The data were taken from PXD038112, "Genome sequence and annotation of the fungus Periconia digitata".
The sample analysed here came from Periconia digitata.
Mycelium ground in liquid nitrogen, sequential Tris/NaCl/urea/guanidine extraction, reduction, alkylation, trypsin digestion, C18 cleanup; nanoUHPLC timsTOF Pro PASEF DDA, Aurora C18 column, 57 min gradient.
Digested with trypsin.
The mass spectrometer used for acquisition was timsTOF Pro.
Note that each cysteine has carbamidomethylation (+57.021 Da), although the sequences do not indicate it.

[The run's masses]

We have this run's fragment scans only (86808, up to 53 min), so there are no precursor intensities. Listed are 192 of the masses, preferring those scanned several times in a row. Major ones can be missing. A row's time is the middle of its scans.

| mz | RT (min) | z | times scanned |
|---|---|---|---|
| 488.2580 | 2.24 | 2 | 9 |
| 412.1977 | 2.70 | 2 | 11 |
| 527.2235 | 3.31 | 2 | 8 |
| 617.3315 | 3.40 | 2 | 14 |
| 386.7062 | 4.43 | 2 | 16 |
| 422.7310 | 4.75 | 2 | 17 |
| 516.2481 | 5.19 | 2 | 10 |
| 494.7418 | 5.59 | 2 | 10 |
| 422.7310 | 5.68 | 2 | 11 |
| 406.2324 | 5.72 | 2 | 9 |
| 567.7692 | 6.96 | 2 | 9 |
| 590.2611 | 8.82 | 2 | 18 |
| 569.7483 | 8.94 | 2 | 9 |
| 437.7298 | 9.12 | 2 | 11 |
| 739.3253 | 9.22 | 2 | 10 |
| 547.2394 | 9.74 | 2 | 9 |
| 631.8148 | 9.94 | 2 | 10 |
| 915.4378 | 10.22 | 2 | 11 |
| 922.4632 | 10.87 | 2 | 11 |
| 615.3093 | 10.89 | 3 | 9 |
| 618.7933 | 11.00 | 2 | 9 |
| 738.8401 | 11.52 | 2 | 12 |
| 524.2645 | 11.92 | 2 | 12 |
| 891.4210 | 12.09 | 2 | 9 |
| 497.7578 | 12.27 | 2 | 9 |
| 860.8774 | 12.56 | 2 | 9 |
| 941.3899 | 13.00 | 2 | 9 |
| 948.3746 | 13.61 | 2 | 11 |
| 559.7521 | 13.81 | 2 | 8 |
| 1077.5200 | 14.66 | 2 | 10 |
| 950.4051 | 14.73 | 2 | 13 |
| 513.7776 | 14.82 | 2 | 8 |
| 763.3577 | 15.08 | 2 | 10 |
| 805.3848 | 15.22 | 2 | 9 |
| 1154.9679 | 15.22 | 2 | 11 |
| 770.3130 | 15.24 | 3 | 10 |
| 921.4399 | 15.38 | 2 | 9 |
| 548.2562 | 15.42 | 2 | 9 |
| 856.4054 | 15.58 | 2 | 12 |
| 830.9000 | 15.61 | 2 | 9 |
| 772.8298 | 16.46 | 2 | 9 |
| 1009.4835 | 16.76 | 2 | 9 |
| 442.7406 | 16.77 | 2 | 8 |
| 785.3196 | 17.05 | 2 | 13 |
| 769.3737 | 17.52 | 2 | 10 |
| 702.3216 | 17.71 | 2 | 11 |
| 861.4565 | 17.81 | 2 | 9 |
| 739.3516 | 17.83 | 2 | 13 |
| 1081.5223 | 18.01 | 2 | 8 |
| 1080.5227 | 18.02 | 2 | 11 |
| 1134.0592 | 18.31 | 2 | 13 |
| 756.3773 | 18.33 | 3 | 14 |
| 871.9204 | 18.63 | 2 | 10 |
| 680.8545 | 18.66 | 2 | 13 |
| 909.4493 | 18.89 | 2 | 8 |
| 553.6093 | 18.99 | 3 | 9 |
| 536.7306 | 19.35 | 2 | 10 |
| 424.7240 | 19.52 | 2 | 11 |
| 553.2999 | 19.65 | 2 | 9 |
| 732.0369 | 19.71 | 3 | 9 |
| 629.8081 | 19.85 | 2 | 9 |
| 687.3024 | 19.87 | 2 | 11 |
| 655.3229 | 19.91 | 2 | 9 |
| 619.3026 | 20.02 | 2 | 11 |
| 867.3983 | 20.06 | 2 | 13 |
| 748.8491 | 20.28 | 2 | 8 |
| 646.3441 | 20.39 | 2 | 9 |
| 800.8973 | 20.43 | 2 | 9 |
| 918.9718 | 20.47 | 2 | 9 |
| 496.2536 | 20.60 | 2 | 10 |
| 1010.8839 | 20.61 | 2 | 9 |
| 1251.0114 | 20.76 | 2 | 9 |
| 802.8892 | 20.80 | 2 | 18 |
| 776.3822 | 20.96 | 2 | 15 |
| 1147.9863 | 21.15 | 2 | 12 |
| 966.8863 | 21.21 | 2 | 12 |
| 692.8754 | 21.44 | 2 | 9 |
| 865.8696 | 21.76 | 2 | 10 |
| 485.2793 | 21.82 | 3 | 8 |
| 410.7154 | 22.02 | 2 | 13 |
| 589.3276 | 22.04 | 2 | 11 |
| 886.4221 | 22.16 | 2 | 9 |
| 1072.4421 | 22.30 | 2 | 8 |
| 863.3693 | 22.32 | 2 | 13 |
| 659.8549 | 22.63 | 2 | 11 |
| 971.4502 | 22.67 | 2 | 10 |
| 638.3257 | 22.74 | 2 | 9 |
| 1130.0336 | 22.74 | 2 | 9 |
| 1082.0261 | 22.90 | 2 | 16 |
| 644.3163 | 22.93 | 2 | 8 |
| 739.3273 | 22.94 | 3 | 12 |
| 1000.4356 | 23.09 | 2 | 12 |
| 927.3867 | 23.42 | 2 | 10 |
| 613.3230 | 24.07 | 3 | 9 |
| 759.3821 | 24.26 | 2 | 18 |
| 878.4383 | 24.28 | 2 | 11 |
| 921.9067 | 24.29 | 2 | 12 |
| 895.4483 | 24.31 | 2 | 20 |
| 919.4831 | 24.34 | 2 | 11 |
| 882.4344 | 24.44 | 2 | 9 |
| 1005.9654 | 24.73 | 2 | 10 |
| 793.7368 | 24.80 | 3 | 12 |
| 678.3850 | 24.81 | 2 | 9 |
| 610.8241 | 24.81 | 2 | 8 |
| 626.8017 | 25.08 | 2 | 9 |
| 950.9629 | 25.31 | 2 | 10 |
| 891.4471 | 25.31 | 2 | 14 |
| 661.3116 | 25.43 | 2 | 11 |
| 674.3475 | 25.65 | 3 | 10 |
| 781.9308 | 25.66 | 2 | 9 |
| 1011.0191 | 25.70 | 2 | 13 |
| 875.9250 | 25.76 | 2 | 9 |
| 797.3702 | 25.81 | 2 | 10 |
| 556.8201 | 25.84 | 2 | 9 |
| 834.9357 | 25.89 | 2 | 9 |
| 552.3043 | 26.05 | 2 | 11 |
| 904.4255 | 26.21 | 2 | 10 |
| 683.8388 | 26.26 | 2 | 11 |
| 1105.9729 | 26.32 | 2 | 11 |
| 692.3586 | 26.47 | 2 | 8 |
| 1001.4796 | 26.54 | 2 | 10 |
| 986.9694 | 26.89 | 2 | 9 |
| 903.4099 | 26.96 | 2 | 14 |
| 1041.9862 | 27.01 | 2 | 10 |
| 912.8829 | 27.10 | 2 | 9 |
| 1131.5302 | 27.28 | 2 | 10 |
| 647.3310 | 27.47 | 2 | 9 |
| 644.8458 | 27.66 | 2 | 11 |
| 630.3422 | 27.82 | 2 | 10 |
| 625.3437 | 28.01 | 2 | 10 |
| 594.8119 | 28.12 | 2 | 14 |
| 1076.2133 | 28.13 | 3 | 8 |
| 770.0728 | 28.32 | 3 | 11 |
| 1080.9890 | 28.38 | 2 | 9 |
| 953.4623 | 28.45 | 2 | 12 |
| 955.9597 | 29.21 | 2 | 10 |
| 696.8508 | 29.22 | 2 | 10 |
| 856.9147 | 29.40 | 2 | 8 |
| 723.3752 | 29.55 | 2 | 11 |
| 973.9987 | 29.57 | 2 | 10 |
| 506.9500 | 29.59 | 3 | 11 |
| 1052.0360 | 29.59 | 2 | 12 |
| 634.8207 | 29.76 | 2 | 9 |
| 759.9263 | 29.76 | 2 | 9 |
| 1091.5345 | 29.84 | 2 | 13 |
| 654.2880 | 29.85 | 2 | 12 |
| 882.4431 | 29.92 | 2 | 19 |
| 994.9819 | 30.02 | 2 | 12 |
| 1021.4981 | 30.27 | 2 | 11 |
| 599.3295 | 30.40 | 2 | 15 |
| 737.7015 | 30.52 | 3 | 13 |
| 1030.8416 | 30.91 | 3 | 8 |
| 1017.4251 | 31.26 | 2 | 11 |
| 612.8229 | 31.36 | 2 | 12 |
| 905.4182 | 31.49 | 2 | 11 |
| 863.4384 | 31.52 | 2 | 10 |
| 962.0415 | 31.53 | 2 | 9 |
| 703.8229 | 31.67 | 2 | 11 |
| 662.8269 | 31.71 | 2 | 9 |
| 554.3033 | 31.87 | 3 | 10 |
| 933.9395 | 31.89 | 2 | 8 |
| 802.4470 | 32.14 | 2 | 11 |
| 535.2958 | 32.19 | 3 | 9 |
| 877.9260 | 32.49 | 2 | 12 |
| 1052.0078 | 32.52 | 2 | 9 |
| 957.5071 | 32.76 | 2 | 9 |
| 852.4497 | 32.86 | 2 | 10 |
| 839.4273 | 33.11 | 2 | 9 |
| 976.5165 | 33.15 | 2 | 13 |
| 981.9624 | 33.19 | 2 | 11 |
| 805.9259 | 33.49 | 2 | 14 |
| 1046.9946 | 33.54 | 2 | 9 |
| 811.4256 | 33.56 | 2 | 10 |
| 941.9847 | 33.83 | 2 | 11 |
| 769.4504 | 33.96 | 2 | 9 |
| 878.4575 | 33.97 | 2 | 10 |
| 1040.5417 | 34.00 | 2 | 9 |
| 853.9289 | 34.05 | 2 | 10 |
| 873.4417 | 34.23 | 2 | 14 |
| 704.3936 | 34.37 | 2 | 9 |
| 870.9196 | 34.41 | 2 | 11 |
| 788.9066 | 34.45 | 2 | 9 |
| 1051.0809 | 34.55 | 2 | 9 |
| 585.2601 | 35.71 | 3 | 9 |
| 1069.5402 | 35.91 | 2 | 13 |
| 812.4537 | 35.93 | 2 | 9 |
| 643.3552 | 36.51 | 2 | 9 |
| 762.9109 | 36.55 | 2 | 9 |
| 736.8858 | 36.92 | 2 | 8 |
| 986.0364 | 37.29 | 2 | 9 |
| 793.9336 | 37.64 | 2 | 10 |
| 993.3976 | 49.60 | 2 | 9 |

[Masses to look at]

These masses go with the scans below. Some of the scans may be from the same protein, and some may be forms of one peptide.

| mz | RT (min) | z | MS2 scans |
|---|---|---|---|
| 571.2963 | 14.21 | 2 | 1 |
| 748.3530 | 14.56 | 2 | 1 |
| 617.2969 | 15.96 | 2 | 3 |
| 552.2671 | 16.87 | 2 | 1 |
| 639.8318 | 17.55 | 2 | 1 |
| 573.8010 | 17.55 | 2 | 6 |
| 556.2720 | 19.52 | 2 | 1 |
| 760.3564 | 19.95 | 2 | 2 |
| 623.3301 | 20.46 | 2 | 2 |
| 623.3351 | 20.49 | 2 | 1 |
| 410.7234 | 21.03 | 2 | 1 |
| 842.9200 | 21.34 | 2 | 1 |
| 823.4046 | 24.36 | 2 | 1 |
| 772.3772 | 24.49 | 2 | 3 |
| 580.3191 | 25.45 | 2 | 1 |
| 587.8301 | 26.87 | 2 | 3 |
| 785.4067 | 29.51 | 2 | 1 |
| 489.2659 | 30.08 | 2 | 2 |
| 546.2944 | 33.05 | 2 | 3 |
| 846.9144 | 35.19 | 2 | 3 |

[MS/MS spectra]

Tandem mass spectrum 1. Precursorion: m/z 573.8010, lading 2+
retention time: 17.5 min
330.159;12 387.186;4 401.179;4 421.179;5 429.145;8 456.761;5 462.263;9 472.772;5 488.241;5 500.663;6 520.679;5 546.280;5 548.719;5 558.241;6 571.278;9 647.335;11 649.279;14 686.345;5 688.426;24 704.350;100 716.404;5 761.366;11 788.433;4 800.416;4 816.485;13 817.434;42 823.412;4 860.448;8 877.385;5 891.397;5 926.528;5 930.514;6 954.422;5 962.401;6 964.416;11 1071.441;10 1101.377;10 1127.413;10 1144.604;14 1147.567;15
Annotation:
704.350,y7
817.434,y8
330.159,b3
647.335,y6
930.514,y9
686.345,y7-H2O
456.761,y9-H2O^2
546.280,y5
800.416,b8
Suggested sequence: TDILGTAQAEK (99%)
Source protein: Translocation protein sec66 (PDIGIT_LOCUS2169, A0A9W4U505)

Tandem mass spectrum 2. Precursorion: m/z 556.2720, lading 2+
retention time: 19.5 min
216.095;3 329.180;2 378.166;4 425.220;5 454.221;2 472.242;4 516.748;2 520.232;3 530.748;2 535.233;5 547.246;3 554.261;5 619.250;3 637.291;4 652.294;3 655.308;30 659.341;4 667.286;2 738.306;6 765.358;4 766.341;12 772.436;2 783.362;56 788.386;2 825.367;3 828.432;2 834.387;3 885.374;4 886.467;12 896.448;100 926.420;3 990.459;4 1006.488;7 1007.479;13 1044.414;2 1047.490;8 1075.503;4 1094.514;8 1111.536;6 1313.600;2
Annotation:
896.448,y7
783.362,y6
655.308,y5
1007.479,y8-NH3
766.341,y6-NH3
1006.488,y8-H2O
1111.536,precursor
554.261,y4
425.220,y3
378.166,TEF internal
637.291,y5-H2O
765.358,y6-H2O
834.387,b7
216.095,b2
329.180,b3
Suggested sequence: SQIQTEFMK (99%)
Source protein: Translocation protein sec66 (PDIGIT_LOCUS2169, A0A9W4U505)

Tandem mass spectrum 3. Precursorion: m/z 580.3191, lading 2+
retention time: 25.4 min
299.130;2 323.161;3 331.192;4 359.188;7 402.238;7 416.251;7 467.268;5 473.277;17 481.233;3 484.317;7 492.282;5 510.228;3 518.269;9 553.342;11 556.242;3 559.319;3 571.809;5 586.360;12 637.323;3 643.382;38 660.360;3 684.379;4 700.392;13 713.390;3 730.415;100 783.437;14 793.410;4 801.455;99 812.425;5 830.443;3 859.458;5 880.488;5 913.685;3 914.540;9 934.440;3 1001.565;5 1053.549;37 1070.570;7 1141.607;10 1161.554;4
Annotation:
730.415,y8
801.455,y9
643.382,y7
473.277,y5
783.437,y9-H2O
586.360,y6
914.540,y10
1070.570,y12-H2O
416.251,y4
359.188,b4
1001.565,y11
571.809,precursor-NH3^2
492.282,y11-H2O^2
331.192,a4
713.390,y8-NH3
Suggested sequence: ASSLASGLGGLAR (99%)
Source protein: Vacuolar protein sorting-associated protein (PDIGIT_LOCUS3501, A0A9W4U7I2)

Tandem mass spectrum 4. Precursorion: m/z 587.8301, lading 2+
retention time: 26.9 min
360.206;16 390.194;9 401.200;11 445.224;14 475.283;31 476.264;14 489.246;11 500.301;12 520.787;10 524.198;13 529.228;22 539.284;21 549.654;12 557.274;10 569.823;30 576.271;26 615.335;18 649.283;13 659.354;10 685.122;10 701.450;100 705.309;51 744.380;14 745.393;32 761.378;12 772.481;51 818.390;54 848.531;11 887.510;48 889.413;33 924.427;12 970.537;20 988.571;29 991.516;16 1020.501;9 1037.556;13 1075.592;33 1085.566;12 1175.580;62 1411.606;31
Annotation:
701.450,y6
772.481,y7
887.510,y8
1075.592,y10
475.283,y4
988.571,y9
970.537,y9-H2O
401.200,TDAL internal
Suggested sequence: VSTDALITNIK (99%)
Source protein: Vacuolar protein sorting-associated protein (PDIGIT_LOCUS3501, A0A9W4U7I2)

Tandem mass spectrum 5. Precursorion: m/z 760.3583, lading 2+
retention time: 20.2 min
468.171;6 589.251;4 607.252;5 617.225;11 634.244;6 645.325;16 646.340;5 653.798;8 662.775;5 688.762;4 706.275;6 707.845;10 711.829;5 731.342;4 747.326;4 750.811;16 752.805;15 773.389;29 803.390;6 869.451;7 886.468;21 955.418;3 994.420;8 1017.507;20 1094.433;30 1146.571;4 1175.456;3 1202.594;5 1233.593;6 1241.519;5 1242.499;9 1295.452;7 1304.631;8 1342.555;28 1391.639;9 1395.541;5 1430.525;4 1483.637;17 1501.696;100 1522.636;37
Annotation:
773.389,y6
886.468,y7
1017.507,y8
645.325,y5
617.225,b6-NH3
1391.639,y12
1304.631,y11
869.451,y7-NH3
634.244,b6
1233.593,y10
747.326,b7
1146.571,y9
Suggested sequence: QSASEMLQNDQIR (99%)
Source protein: Translocation protein sec66 (PDIGIT_LOCUS2169, A0A9W4U505)

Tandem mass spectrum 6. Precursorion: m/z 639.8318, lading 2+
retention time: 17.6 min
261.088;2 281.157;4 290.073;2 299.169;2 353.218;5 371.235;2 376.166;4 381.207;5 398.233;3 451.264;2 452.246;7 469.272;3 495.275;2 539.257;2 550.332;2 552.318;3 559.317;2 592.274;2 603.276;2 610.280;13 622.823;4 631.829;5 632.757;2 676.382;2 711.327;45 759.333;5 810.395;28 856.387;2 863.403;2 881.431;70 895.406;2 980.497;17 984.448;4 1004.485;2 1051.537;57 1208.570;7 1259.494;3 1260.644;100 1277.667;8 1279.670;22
Annotation:
881.431,y8
1051.537,y10
711.327,y6
810.395,y7
980.497,y9
610.280,y5
452.246,b5-NH3
381.207,b4-NH3
281.157,b3-H2O
398.233,b4
469.272,b5
299.169,b3
451.264,b5-H2O
550.332,b6-H2O
592.274,y5-H2O
Suggested sequence: QVAVAVTAYNDK (98%)
Source protein: Vacuolar protein sorting-associated protein (PDIGIT_LOCUS3501, A0A9W4U7I2)

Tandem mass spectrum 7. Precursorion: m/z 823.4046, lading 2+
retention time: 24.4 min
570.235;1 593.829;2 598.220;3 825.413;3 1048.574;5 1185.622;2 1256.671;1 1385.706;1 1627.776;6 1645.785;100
Annotation:
1645.785,precursor
1048.574,y9
598.220,b5
1185.622,y10
1385.706,y12
1256.671,y11
Suggested sequence: EMEAHPIFNTSITR (90%)
Source protein: Vacuolar protein sorting-associated protein (PDIGIT_LOCUS3501, A0A9W4U7I2)

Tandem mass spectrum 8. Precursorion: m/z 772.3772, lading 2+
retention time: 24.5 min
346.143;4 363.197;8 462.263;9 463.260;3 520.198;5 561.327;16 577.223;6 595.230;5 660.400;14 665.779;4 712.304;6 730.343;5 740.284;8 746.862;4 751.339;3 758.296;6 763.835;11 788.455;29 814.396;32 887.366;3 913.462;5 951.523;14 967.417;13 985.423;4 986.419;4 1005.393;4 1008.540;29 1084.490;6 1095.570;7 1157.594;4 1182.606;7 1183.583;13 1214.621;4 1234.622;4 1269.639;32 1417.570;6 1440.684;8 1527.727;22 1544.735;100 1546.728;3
Annotation:
814.396,y8
730.343,b8
913.462,y9
Suggested sequence: GGTNGPFVPVADEAGR (90%)
Source protein: Vacuolar protein sorting-associated protein (PDIGIT_LOCUS3501, A0A9W4U7I2)
Further peaks fit a co-eluting peptide: EFSSSGYQVVVTSR (2+), giving y3 363.197, y4 462.263, y5 561.327, b6 595.230, y6 660.400, y7 788.455, y9 1008.540, y10 1095.570

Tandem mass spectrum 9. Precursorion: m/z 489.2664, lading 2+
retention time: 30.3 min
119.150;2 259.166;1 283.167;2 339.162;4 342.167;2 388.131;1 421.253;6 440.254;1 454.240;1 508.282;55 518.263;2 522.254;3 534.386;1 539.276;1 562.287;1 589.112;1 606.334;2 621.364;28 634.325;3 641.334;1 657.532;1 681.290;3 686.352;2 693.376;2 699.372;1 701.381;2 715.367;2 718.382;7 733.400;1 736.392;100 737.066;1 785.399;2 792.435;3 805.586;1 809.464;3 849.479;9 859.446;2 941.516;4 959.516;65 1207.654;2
Annotation:
736.392,y6
508.282,y4
621.364,y5
849.479,y7
718.382,y6-H2O
421.253,y3
339.162,b3-H2O
785.399,b7-H2O
686.352,b6-H2O
539.276,b5-H2O
Suggested sequence: QIDLSFVR (99%)
Source protein: Vacuolar protein sorting-associated protein (PDIGIT_LOCUS3501, A0A9W4U7I2)

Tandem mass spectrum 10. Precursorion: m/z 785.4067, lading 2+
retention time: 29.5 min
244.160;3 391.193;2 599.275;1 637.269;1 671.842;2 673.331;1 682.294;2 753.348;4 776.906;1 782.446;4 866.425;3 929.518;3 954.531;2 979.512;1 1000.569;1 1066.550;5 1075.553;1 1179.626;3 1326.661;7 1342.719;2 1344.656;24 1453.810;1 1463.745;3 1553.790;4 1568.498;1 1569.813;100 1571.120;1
Annotation:
1569.813,precursor
1326.661,b11
1066.550,y9
753.348,y6
866.425,y7
1179.626,y10
244.160,y2
391.193,b3
671.842,y11^2
954.531,b8
979.512,y8
776.906,precursor-NH3^2
Suggested sequence: NIYLSLLHQEDPK (99%)
Source protein: Translocation protein sec66 (PDIGIT_LOCUS2169, A0A9W4U505)

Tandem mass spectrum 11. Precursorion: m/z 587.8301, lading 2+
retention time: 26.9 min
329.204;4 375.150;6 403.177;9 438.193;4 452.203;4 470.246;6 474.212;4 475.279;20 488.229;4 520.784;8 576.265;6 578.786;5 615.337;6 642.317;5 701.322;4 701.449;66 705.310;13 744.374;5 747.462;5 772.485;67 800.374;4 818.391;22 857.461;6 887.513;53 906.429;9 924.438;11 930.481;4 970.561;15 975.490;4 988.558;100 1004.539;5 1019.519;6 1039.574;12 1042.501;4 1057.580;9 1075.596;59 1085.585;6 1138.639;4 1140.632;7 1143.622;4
Same precursor as scan 4 and at about the same time. Shared peaks include that scan's y4, y6, y7, y8, y9 and y10.
Annotation:
988.558,y9
772.485,y7
701.449,y6
1075.596,y10
887.513,y8
475.279,y4
970.561,y9-H2O
403.177,b4
1057.580,y10-H2O
375.150,STDA internal
474.212,b5
Suggested sequence: VSTDALITNIK (99%)
Source protein: Vacuolar protein sorting-associated protein (PDIGIT_LOCUS3501, A0A9W4U7I2)

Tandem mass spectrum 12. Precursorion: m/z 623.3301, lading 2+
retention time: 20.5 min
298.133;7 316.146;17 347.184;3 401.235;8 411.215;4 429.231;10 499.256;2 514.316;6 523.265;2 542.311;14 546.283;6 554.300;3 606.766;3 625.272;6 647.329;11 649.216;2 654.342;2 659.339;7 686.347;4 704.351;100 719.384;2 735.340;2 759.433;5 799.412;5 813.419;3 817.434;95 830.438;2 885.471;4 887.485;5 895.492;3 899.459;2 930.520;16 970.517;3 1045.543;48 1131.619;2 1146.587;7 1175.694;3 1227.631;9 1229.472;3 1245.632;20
Against scan 1, this peptide measures about 99.06 Da heavier. Recurring here: that scan's y5, y6, y7, y8 and y9.
Annotation:
704.351,y7
817.434,y8
1045.543,y10
316.146,b3
930.520,y9
542.311,b5
647.329,y6
429.231,b4
401.235,a4
298.133,b3-H2O
1146.587,y11
546.283,y5
514.316,a5
411.215,b4-H2O
686.347,y7-H2O
970.517,b10
Suggested sequence: VTDILGTAQAEK (99%)
Source protein: Translocation protein sec66 (PDIGIT_LOCUS2169, A0A9W4U505)

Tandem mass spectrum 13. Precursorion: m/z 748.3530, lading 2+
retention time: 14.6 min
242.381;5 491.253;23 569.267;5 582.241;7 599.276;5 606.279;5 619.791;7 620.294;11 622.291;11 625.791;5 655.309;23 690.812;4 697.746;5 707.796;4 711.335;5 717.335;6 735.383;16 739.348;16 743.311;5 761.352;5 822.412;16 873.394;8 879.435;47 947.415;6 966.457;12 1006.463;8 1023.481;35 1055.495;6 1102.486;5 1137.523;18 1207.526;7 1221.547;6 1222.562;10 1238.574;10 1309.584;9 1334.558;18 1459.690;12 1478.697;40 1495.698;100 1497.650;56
Annotation:
879.435,y9
1023.481,y11
655.309,y14^2
491.253,y5
1137.523,y12
739.348,precursor-H2O^2
735.383,y7
822.412,y8
966.457,y10
622.291,y6
1238.574,y13
1006.463,y11-NH3
619.791,y13^2
1221.547,y13-NH3
569.267,y12^2
599.276,b7-H2O
761.352,b9
Suggested sequence: SVATNGSGSLMSGTAR (99%)
Source protein: TOG domain-containing protein (PDIGIT_LOCUS7160, A0A9W4UFU2)

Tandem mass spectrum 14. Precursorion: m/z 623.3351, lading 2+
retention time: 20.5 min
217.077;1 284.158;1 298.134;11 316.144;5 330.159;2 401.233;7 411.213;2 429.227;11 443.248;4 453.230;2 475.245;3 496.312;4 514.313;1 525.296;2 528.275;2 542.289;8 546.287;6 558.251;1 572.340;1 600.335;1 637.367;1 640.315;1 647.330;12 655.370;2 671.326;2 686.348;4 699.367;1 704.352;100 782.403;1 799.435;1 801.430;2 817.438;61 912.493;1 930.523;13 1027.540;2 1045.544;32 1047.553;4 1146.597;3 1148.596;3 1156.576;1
The same precursor as scan 12 and at about the same time. Recurring here: that scan's b4, y5, y6, y7, y8, y9, y10 and y11.
Annotation:
704.352,y7
817.438,y8
1045.544,y10
930.523,y9
647.330,y6
298.134,b3-H2O
429.227,b4
401.233,a4
546.287,y5
316.144,b3
686.348,y7-H2O
443.248,TDIL internal
1146.597,y11
475.245,y4
1027.540,y10-H2O
411.213,b4-H2O
330.159,y3-NH3
528.275,y5-H2O
799.435,y8-H2O
912.493,y9-H2O
Suggested sequence: VTDILGTAQAEK (99%)
Source protein: Translocation protein sec66 (PDIGIT_LOCUS2169, A0A9W4U505)

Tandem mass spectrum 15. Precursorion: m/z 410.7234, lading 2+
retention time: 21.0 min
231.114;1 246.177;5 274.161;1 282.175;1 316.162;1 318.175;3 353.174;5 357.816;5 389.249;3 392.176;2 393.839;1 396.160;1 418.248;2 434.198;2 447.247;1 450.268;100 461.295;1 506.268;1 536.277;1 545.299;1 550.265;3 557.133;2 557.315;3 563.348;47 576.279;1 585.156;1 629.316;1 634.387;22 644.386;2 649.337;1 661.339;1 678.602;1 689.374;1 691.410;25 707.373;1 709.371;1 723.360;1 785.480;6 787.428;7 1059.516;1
Annotation:
450.268,y4
563.348,y5
691.410,y7
634.387,y6
353.174,b4-H2O
246.177,y2
282.175,y5^2
Suggested sequence: EGALGFVK (90%)
Source protein: Vacuolar protein sorting-associated protein (PDIGIT_LOCUS3501, A0A9W4U7I2)

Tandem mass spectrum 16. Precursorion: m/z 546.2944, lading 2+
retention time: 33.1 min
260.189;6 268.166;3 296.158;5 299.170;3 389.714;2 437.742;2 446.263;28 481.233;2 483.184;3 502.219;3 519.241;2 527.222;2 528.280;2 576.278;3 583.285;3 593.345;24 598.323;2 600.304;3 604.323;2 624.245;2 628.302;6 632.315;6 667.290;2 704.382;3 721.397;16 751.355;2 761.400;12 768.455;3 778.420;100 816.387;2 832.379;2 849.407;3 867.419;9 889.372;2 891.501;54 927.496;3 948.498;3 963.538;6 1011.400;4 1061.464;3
Annotation:
778.420,y6
891.501,y7
446.263,y7^2
593.345,y4
721.397,y5
761.400,y6-NH3
628.302,b6-H2O
296.158,b3-H2O
299.170,LGQ internal
704.382,y5-NH3
437.742,y7-NH3^2
481.233,b5-H2O
832.379,b7
389.714,y6^2
Suggested sequence: EALGQFWLK (99%)
Source protein: Vacuolar protein sorting-associated protein (PDIGIT_LOCUS3501, A0A9W4U7I2)

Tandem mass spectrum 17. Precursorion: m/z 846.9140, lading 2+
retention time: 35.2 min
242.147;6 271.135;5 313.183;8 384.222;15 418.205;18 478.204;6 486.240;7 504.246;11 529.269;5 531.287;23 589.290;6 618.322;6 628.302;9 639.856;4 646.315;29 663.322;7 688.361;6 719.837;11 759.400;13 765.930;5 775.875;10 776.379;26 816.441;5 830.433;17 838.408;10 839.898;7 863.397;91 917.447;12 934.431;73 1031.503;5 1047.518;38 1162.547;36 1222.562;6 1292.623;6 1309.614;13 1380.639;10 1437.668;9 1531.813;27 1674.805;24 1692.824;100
Annotation:
1692.824,precursor
863.397,y8
934.431,y9
1047.518,y10
1162.547,b12
646.315,b7
776.379,y7
531.287,b6
830.433,b9
384.222,b5
1309.614,y12
759.400,b8
1380.639,y13
775.875,y15^2
838.408,precursor-NH3^2
1437.668,y14
628.302,b7-H2O
313.183,b4
618.322,a7
242.147,AIG internal
1031.503,b11
Suggested sequence: AAIGAFDLASNMAEGVR (99%)
Source protein: Vacuolar protein sorting-associated protein (PDIGIT_LOCUS3501, A0A9W4U7I2)

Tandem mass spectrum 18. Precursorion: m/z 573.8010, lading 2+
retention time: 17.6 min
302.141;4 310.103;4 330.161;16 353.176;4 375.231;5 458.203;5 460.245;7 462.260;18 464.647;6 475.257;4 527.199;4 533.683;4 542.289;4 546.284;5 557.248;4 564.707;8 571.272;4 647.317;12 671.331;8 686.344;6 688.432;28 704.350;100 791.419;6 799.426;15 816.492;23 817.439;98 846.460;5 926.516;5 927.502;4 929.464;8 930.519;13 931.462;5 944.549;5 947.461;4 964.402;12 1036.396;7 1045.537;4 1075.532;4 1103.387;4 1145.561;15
Same precursor as scan 1 and at about the same time. Recurring here: that scan's b3, y5, y7, y8 and y9.
Annotation:
704.350,y7
817.439,y8
330.161,b3
799.426,y8-H2O
930.519,y9
686.344,y7-H2O
546.284,y5
475.257,y4
1045.537,y10
Suggested sequence: TDILGTAQAEK (99%)
Source protein: Translocation protein sec66 (PDIGIT_LOCUS2169, A0A9W4U505)

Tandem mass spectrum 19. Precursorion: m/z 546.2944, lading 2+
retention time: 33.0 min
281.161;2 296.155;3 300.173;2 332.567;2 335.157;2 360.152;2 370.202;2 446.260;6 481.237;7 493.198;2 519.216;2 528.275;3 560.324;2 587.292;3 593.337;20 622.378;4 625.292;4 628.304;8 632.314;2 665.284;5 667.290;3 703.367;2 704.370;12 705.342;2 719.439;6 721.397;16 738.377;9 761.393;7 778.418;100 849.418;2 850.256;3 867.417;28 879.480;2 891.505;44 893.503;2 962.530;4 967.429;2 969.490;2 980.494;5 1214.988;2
Same precursor as scan 16 and at about the same time. Shared peaks include that scan's y4, y5, y6, y7 and y7^2.
Annotation:
778.418,y6
891.505,y7
593.337,y4
721.397,y5
704.370,y5-NH3
628.304,b6-H2O
761.393,y6-NH3
481.237,b5-H2O
446.260,y7^2
962.530,y8
296.155,b3-H2O
Suggested sequence: EALGQFWLK (99%)
Source protein: Vacuolar protein sorting-associated protein (PDIGIT_LOCUS3501, A0A9W4U7I2)

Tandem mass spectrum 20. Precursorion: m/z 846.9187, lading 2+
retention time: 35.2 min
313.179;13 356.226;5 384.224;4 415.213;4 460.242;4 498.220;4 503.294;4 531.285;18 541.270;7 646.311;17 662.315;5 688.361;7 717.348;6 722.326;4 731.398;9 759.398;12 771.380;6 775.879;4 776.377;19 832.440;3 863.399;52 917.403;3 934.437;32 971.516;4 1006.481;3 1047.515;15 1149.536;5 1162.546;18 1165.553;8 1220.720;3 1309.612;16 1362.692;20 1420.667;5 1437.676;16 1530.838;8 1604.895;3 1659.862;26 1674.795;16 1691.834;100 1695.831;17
Same precursor as scan 17 and at about the same time. Shared peaks include scan 17's b12, y7, y8, y9, y10, y12, y14 and y15^2.
Annotation:
863.399,y8
934.437,y9
776.377,y7
531.285,b6
1162.546,b12
646.311,b7
1309.612,y12
1437.676,y14
1047.515,y10
313.179,b4
759.398,b8
662.315,y6
356.226,a5
460.242,y4
503.294,a6
384.224,b5
775.879,y15^2
917.403,y9-NH3
Suggested sequence: AAIGAFDLASNMAEGVR (99%)
Source protein: Vacuolar protein sorting-associated protein (PDIGIT_LOCUS3501, A0A9W4U7I2)

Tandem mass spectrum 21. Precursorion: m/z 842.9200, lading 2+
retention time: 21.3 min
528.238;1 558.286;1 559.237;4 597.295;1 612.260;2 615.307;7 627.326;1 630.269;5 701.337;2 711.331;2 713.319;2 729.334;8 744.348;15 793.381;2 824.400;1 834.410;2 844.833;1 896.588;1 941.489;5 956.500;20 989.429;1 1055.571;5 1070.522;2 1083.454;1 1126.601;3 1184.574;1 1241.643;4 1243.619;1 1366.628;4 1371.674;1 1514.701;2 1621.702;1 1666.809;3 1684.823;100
Annotation:
1684.823,precursor
956.500,y10
744.348,y8
729.334,b8
615.307,y7
1055.571,y11
630.269,b7
941.489,b10
1241.643,y13
559.237,b6
1126.601,y12
834.410,precursor-NH3^2
793.381,y17^2
711.331,b8-H2O
612.260,b7-H2O
1070.522,b11
597.295,y7-H2O
824.400,b9-H2O
558.286,y6
1184.574,b13
Suggested sequence: VAGSEDAVLVEGGGPAEK (99%)
Source protein: Translocation protein sec66 (PDIGIT_LOCUS2169, A0A9W4U505)

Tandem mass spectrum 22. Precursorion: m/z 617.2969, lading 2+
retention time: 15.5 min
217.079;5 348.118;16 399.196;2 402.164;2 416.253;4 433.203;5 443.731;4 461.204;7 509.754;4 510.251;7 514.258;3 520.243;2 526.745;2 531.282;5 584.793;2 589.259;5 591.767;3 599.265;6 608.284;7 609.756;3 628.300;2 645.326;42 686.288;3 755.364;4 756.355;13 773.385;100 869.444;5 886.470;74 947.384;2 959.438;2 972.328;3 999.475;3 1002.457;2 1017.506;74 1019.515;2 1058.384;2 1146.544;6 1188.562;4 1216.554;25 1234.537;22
Relative to scan 5, the neutral mass is about 286.12 Da lighter. Shared peaks include scan 5's y5, y6, y7 and y8. Shifted by that mass: that scan's b6 to 348.118 (b3 here), b7 to 461.204 (b4 here).
Annotation:
773.385,y6
886.470,y7
1017.506,y8
645.326,y5
348.118,b3
756.355,y6-NH3
608.284,precursor-H2O^2
461.204,b4
1146.544,y9
217.079,b2
589.259,b5
869.444,y7-NH3
531.282,y4
416.253,y3
443.731,y7^2
755.364,y6-H2O
514.258,y4-NH3
686.288,b6-NH3
628.300,y5-NH3
Suggested sequence: SEMLQNDQIR (99%)
Source protein: Translocation protein sec66 (PDIGIT_LOCUS2169, A0A9W4U505)

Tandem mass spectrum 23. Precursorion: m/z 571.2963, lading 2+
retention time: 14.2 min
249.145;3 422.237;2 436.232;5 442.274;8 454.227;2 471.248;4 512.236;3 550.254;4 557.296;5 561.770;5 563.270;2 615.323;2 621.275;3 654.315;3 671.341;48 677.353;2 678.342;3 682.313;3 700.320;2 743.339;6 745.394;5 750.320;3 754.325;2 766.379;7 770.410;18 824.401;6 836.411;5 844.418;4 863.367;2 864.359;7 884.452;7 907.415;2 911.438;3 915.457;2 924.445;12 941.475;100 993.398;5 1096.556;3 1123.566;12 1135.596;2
Annotation:
941.475,y9
671.341,y6
770.410,y7
924.445,y9-NH3
442.274,y4
884.452,y8
557.296,y5
471.248,b5
682.313,b7-H2O
654.315,y6-NH3
454.227,b5-NH3
754.325,b8-NH3
700.320,b7
Suggested sequence: SIGNVNDAPVR (99%)
Source protein: Vacuolar protein sorting-associated protein (PDIGIT_LOCUS3501, A0A9W4U7I2)

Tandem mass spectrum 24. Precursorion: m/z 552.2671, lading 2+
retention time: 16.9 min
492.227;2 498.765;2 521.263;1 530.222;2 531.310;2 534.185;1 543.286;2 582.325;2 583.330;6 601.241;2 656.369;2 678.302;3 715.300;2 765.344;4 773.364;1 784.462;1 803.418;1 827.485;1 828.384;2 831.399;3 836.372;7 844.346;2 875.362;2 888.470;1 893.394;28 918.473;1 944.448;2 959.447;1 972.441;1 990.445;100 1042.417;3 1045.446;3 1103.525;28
Annotation:
990.445,y9
1103.525,precursor
893.394,y8
836.372,y7
678.302,y5
492.227,y4
828.384,b8
972.441,y9-H2O
Suggested sequence: IPGASWSEEK (99%)
Source protein: Vacuolar protein sorting-associated protein (PDIGIT_LOCUS3501, A0A9W4U7I2)

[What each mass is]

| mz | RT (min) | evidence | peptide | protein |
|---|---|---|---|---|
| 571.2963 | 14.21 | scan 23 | SIGNVNDAPVR | Vacuolar protein sorting-associated protein (A0A9W4U7I2) |
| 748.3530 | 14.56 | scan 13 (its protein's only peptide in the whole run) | SVATNGSGSLMSGTAR | TOG domain-containing protein (A0A9W4UFU2) (rests on one peptide) |
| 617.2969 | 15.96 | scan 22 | SEMLQNDQIR | Translocation protein sec66 (A0A9W4U505) |
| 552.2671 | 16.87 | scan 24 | IPGASWSEEK | Vacuolar protein sorting-associated protein (A0A9W4U7I2) |
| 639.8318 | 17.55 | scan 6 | QVAVAVTAYNDK | Vacuolar protein sorting-associated protein (A0A9W4U7I2) |
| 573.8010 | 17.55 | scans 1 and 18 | TDILGTAQAEK | Translocation protein sec66 (A0A9W4U505) |
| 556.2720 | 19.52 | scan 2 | SQIQTEFMK | Translocation protein sec66 (A0A9W4U505) |
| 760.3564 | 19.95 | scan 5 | QSASEMLQNDQIR | Translocation protein sec66 (A0A9W4U505) |
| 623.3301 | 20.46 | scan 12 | VTDILGTAQAEK | Translocation protein sec66 (A0A9W4U505) |
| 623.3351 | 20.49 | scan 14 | VTDILGTAQAEK | Translocation protein sec66 (A0A9W4U505) |
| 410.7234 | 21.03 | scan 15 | EGALGFVK | Vacuolar protein sorting-associated protein (A0A9W4U7I2) |
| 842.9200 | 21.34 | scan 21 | VAGSEDAVLVEGGGPAEK | Translocation protein sec66 (A0A9W4U505) |
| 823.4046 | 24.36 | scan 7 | EMEAHPIFNTSITR | Vacuolar protein sorting-associated protein (A0A9W4U7I2) |
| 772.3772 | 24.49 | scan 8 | GGTNGPFVPVADEAGR | Vacuolar protein sorting-associated protein (A0A9W4U7I2) |
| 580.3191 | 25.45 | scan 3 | ASSLASGLGGLAR | Vacuolar protein sorting-associated protein (A0A9W4U7I2) |
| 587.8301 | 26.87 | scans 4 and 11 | VSTDALITNIK | Vacuolar protein sorting-associated protein (A0A9W4U7I2) |
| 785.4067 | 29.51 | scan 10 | NIYLSLLHQEDPK | Translocation protein sec66 (A0A9W4U505) |
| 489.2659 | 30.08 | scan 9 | QIDLSFVR | Vacuolar protein sorting-associated protein (A0A9W4U7I2) |
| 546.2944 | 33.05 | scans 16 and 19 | EALGQFWLK | Vacuolar protein sorting-associated protein (A0A9W4U7I2) |
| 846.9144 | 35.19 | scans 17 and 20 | AAIGAFDLASNMAEGVR | Vacuolar protein sorting-associated protein (A0A9W4U7I2) |

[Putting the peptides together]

- Scans 1, 2, 5, 10, 12, 14, 18, 21 and 22: 7 peptides of Translocation protein sec66 (PDIGIT_LOCUS2169, A0A9W4U505). These scans cover residues 55-67, 146-158, 161-172, 180-188 and 211-228 of its 239 residues.
- Scans 3, 4, 6, 7, 8, 9, 11, 15, 16, 17, 19, 20, 23 and 24: 11 peptides of Vacuolar protein sorting-associated protein (PDIGIT_LOCUS3501, A0A9W4U7I2). These scans cover residues 2703-2716, 2755-2764, 2798-2805, 2831-2841, 2852-2862, 2988-3000, 3009-3016, 3029-3045, 3078-3086, 3153-3168 and 3174-3185 of its 3190 residues.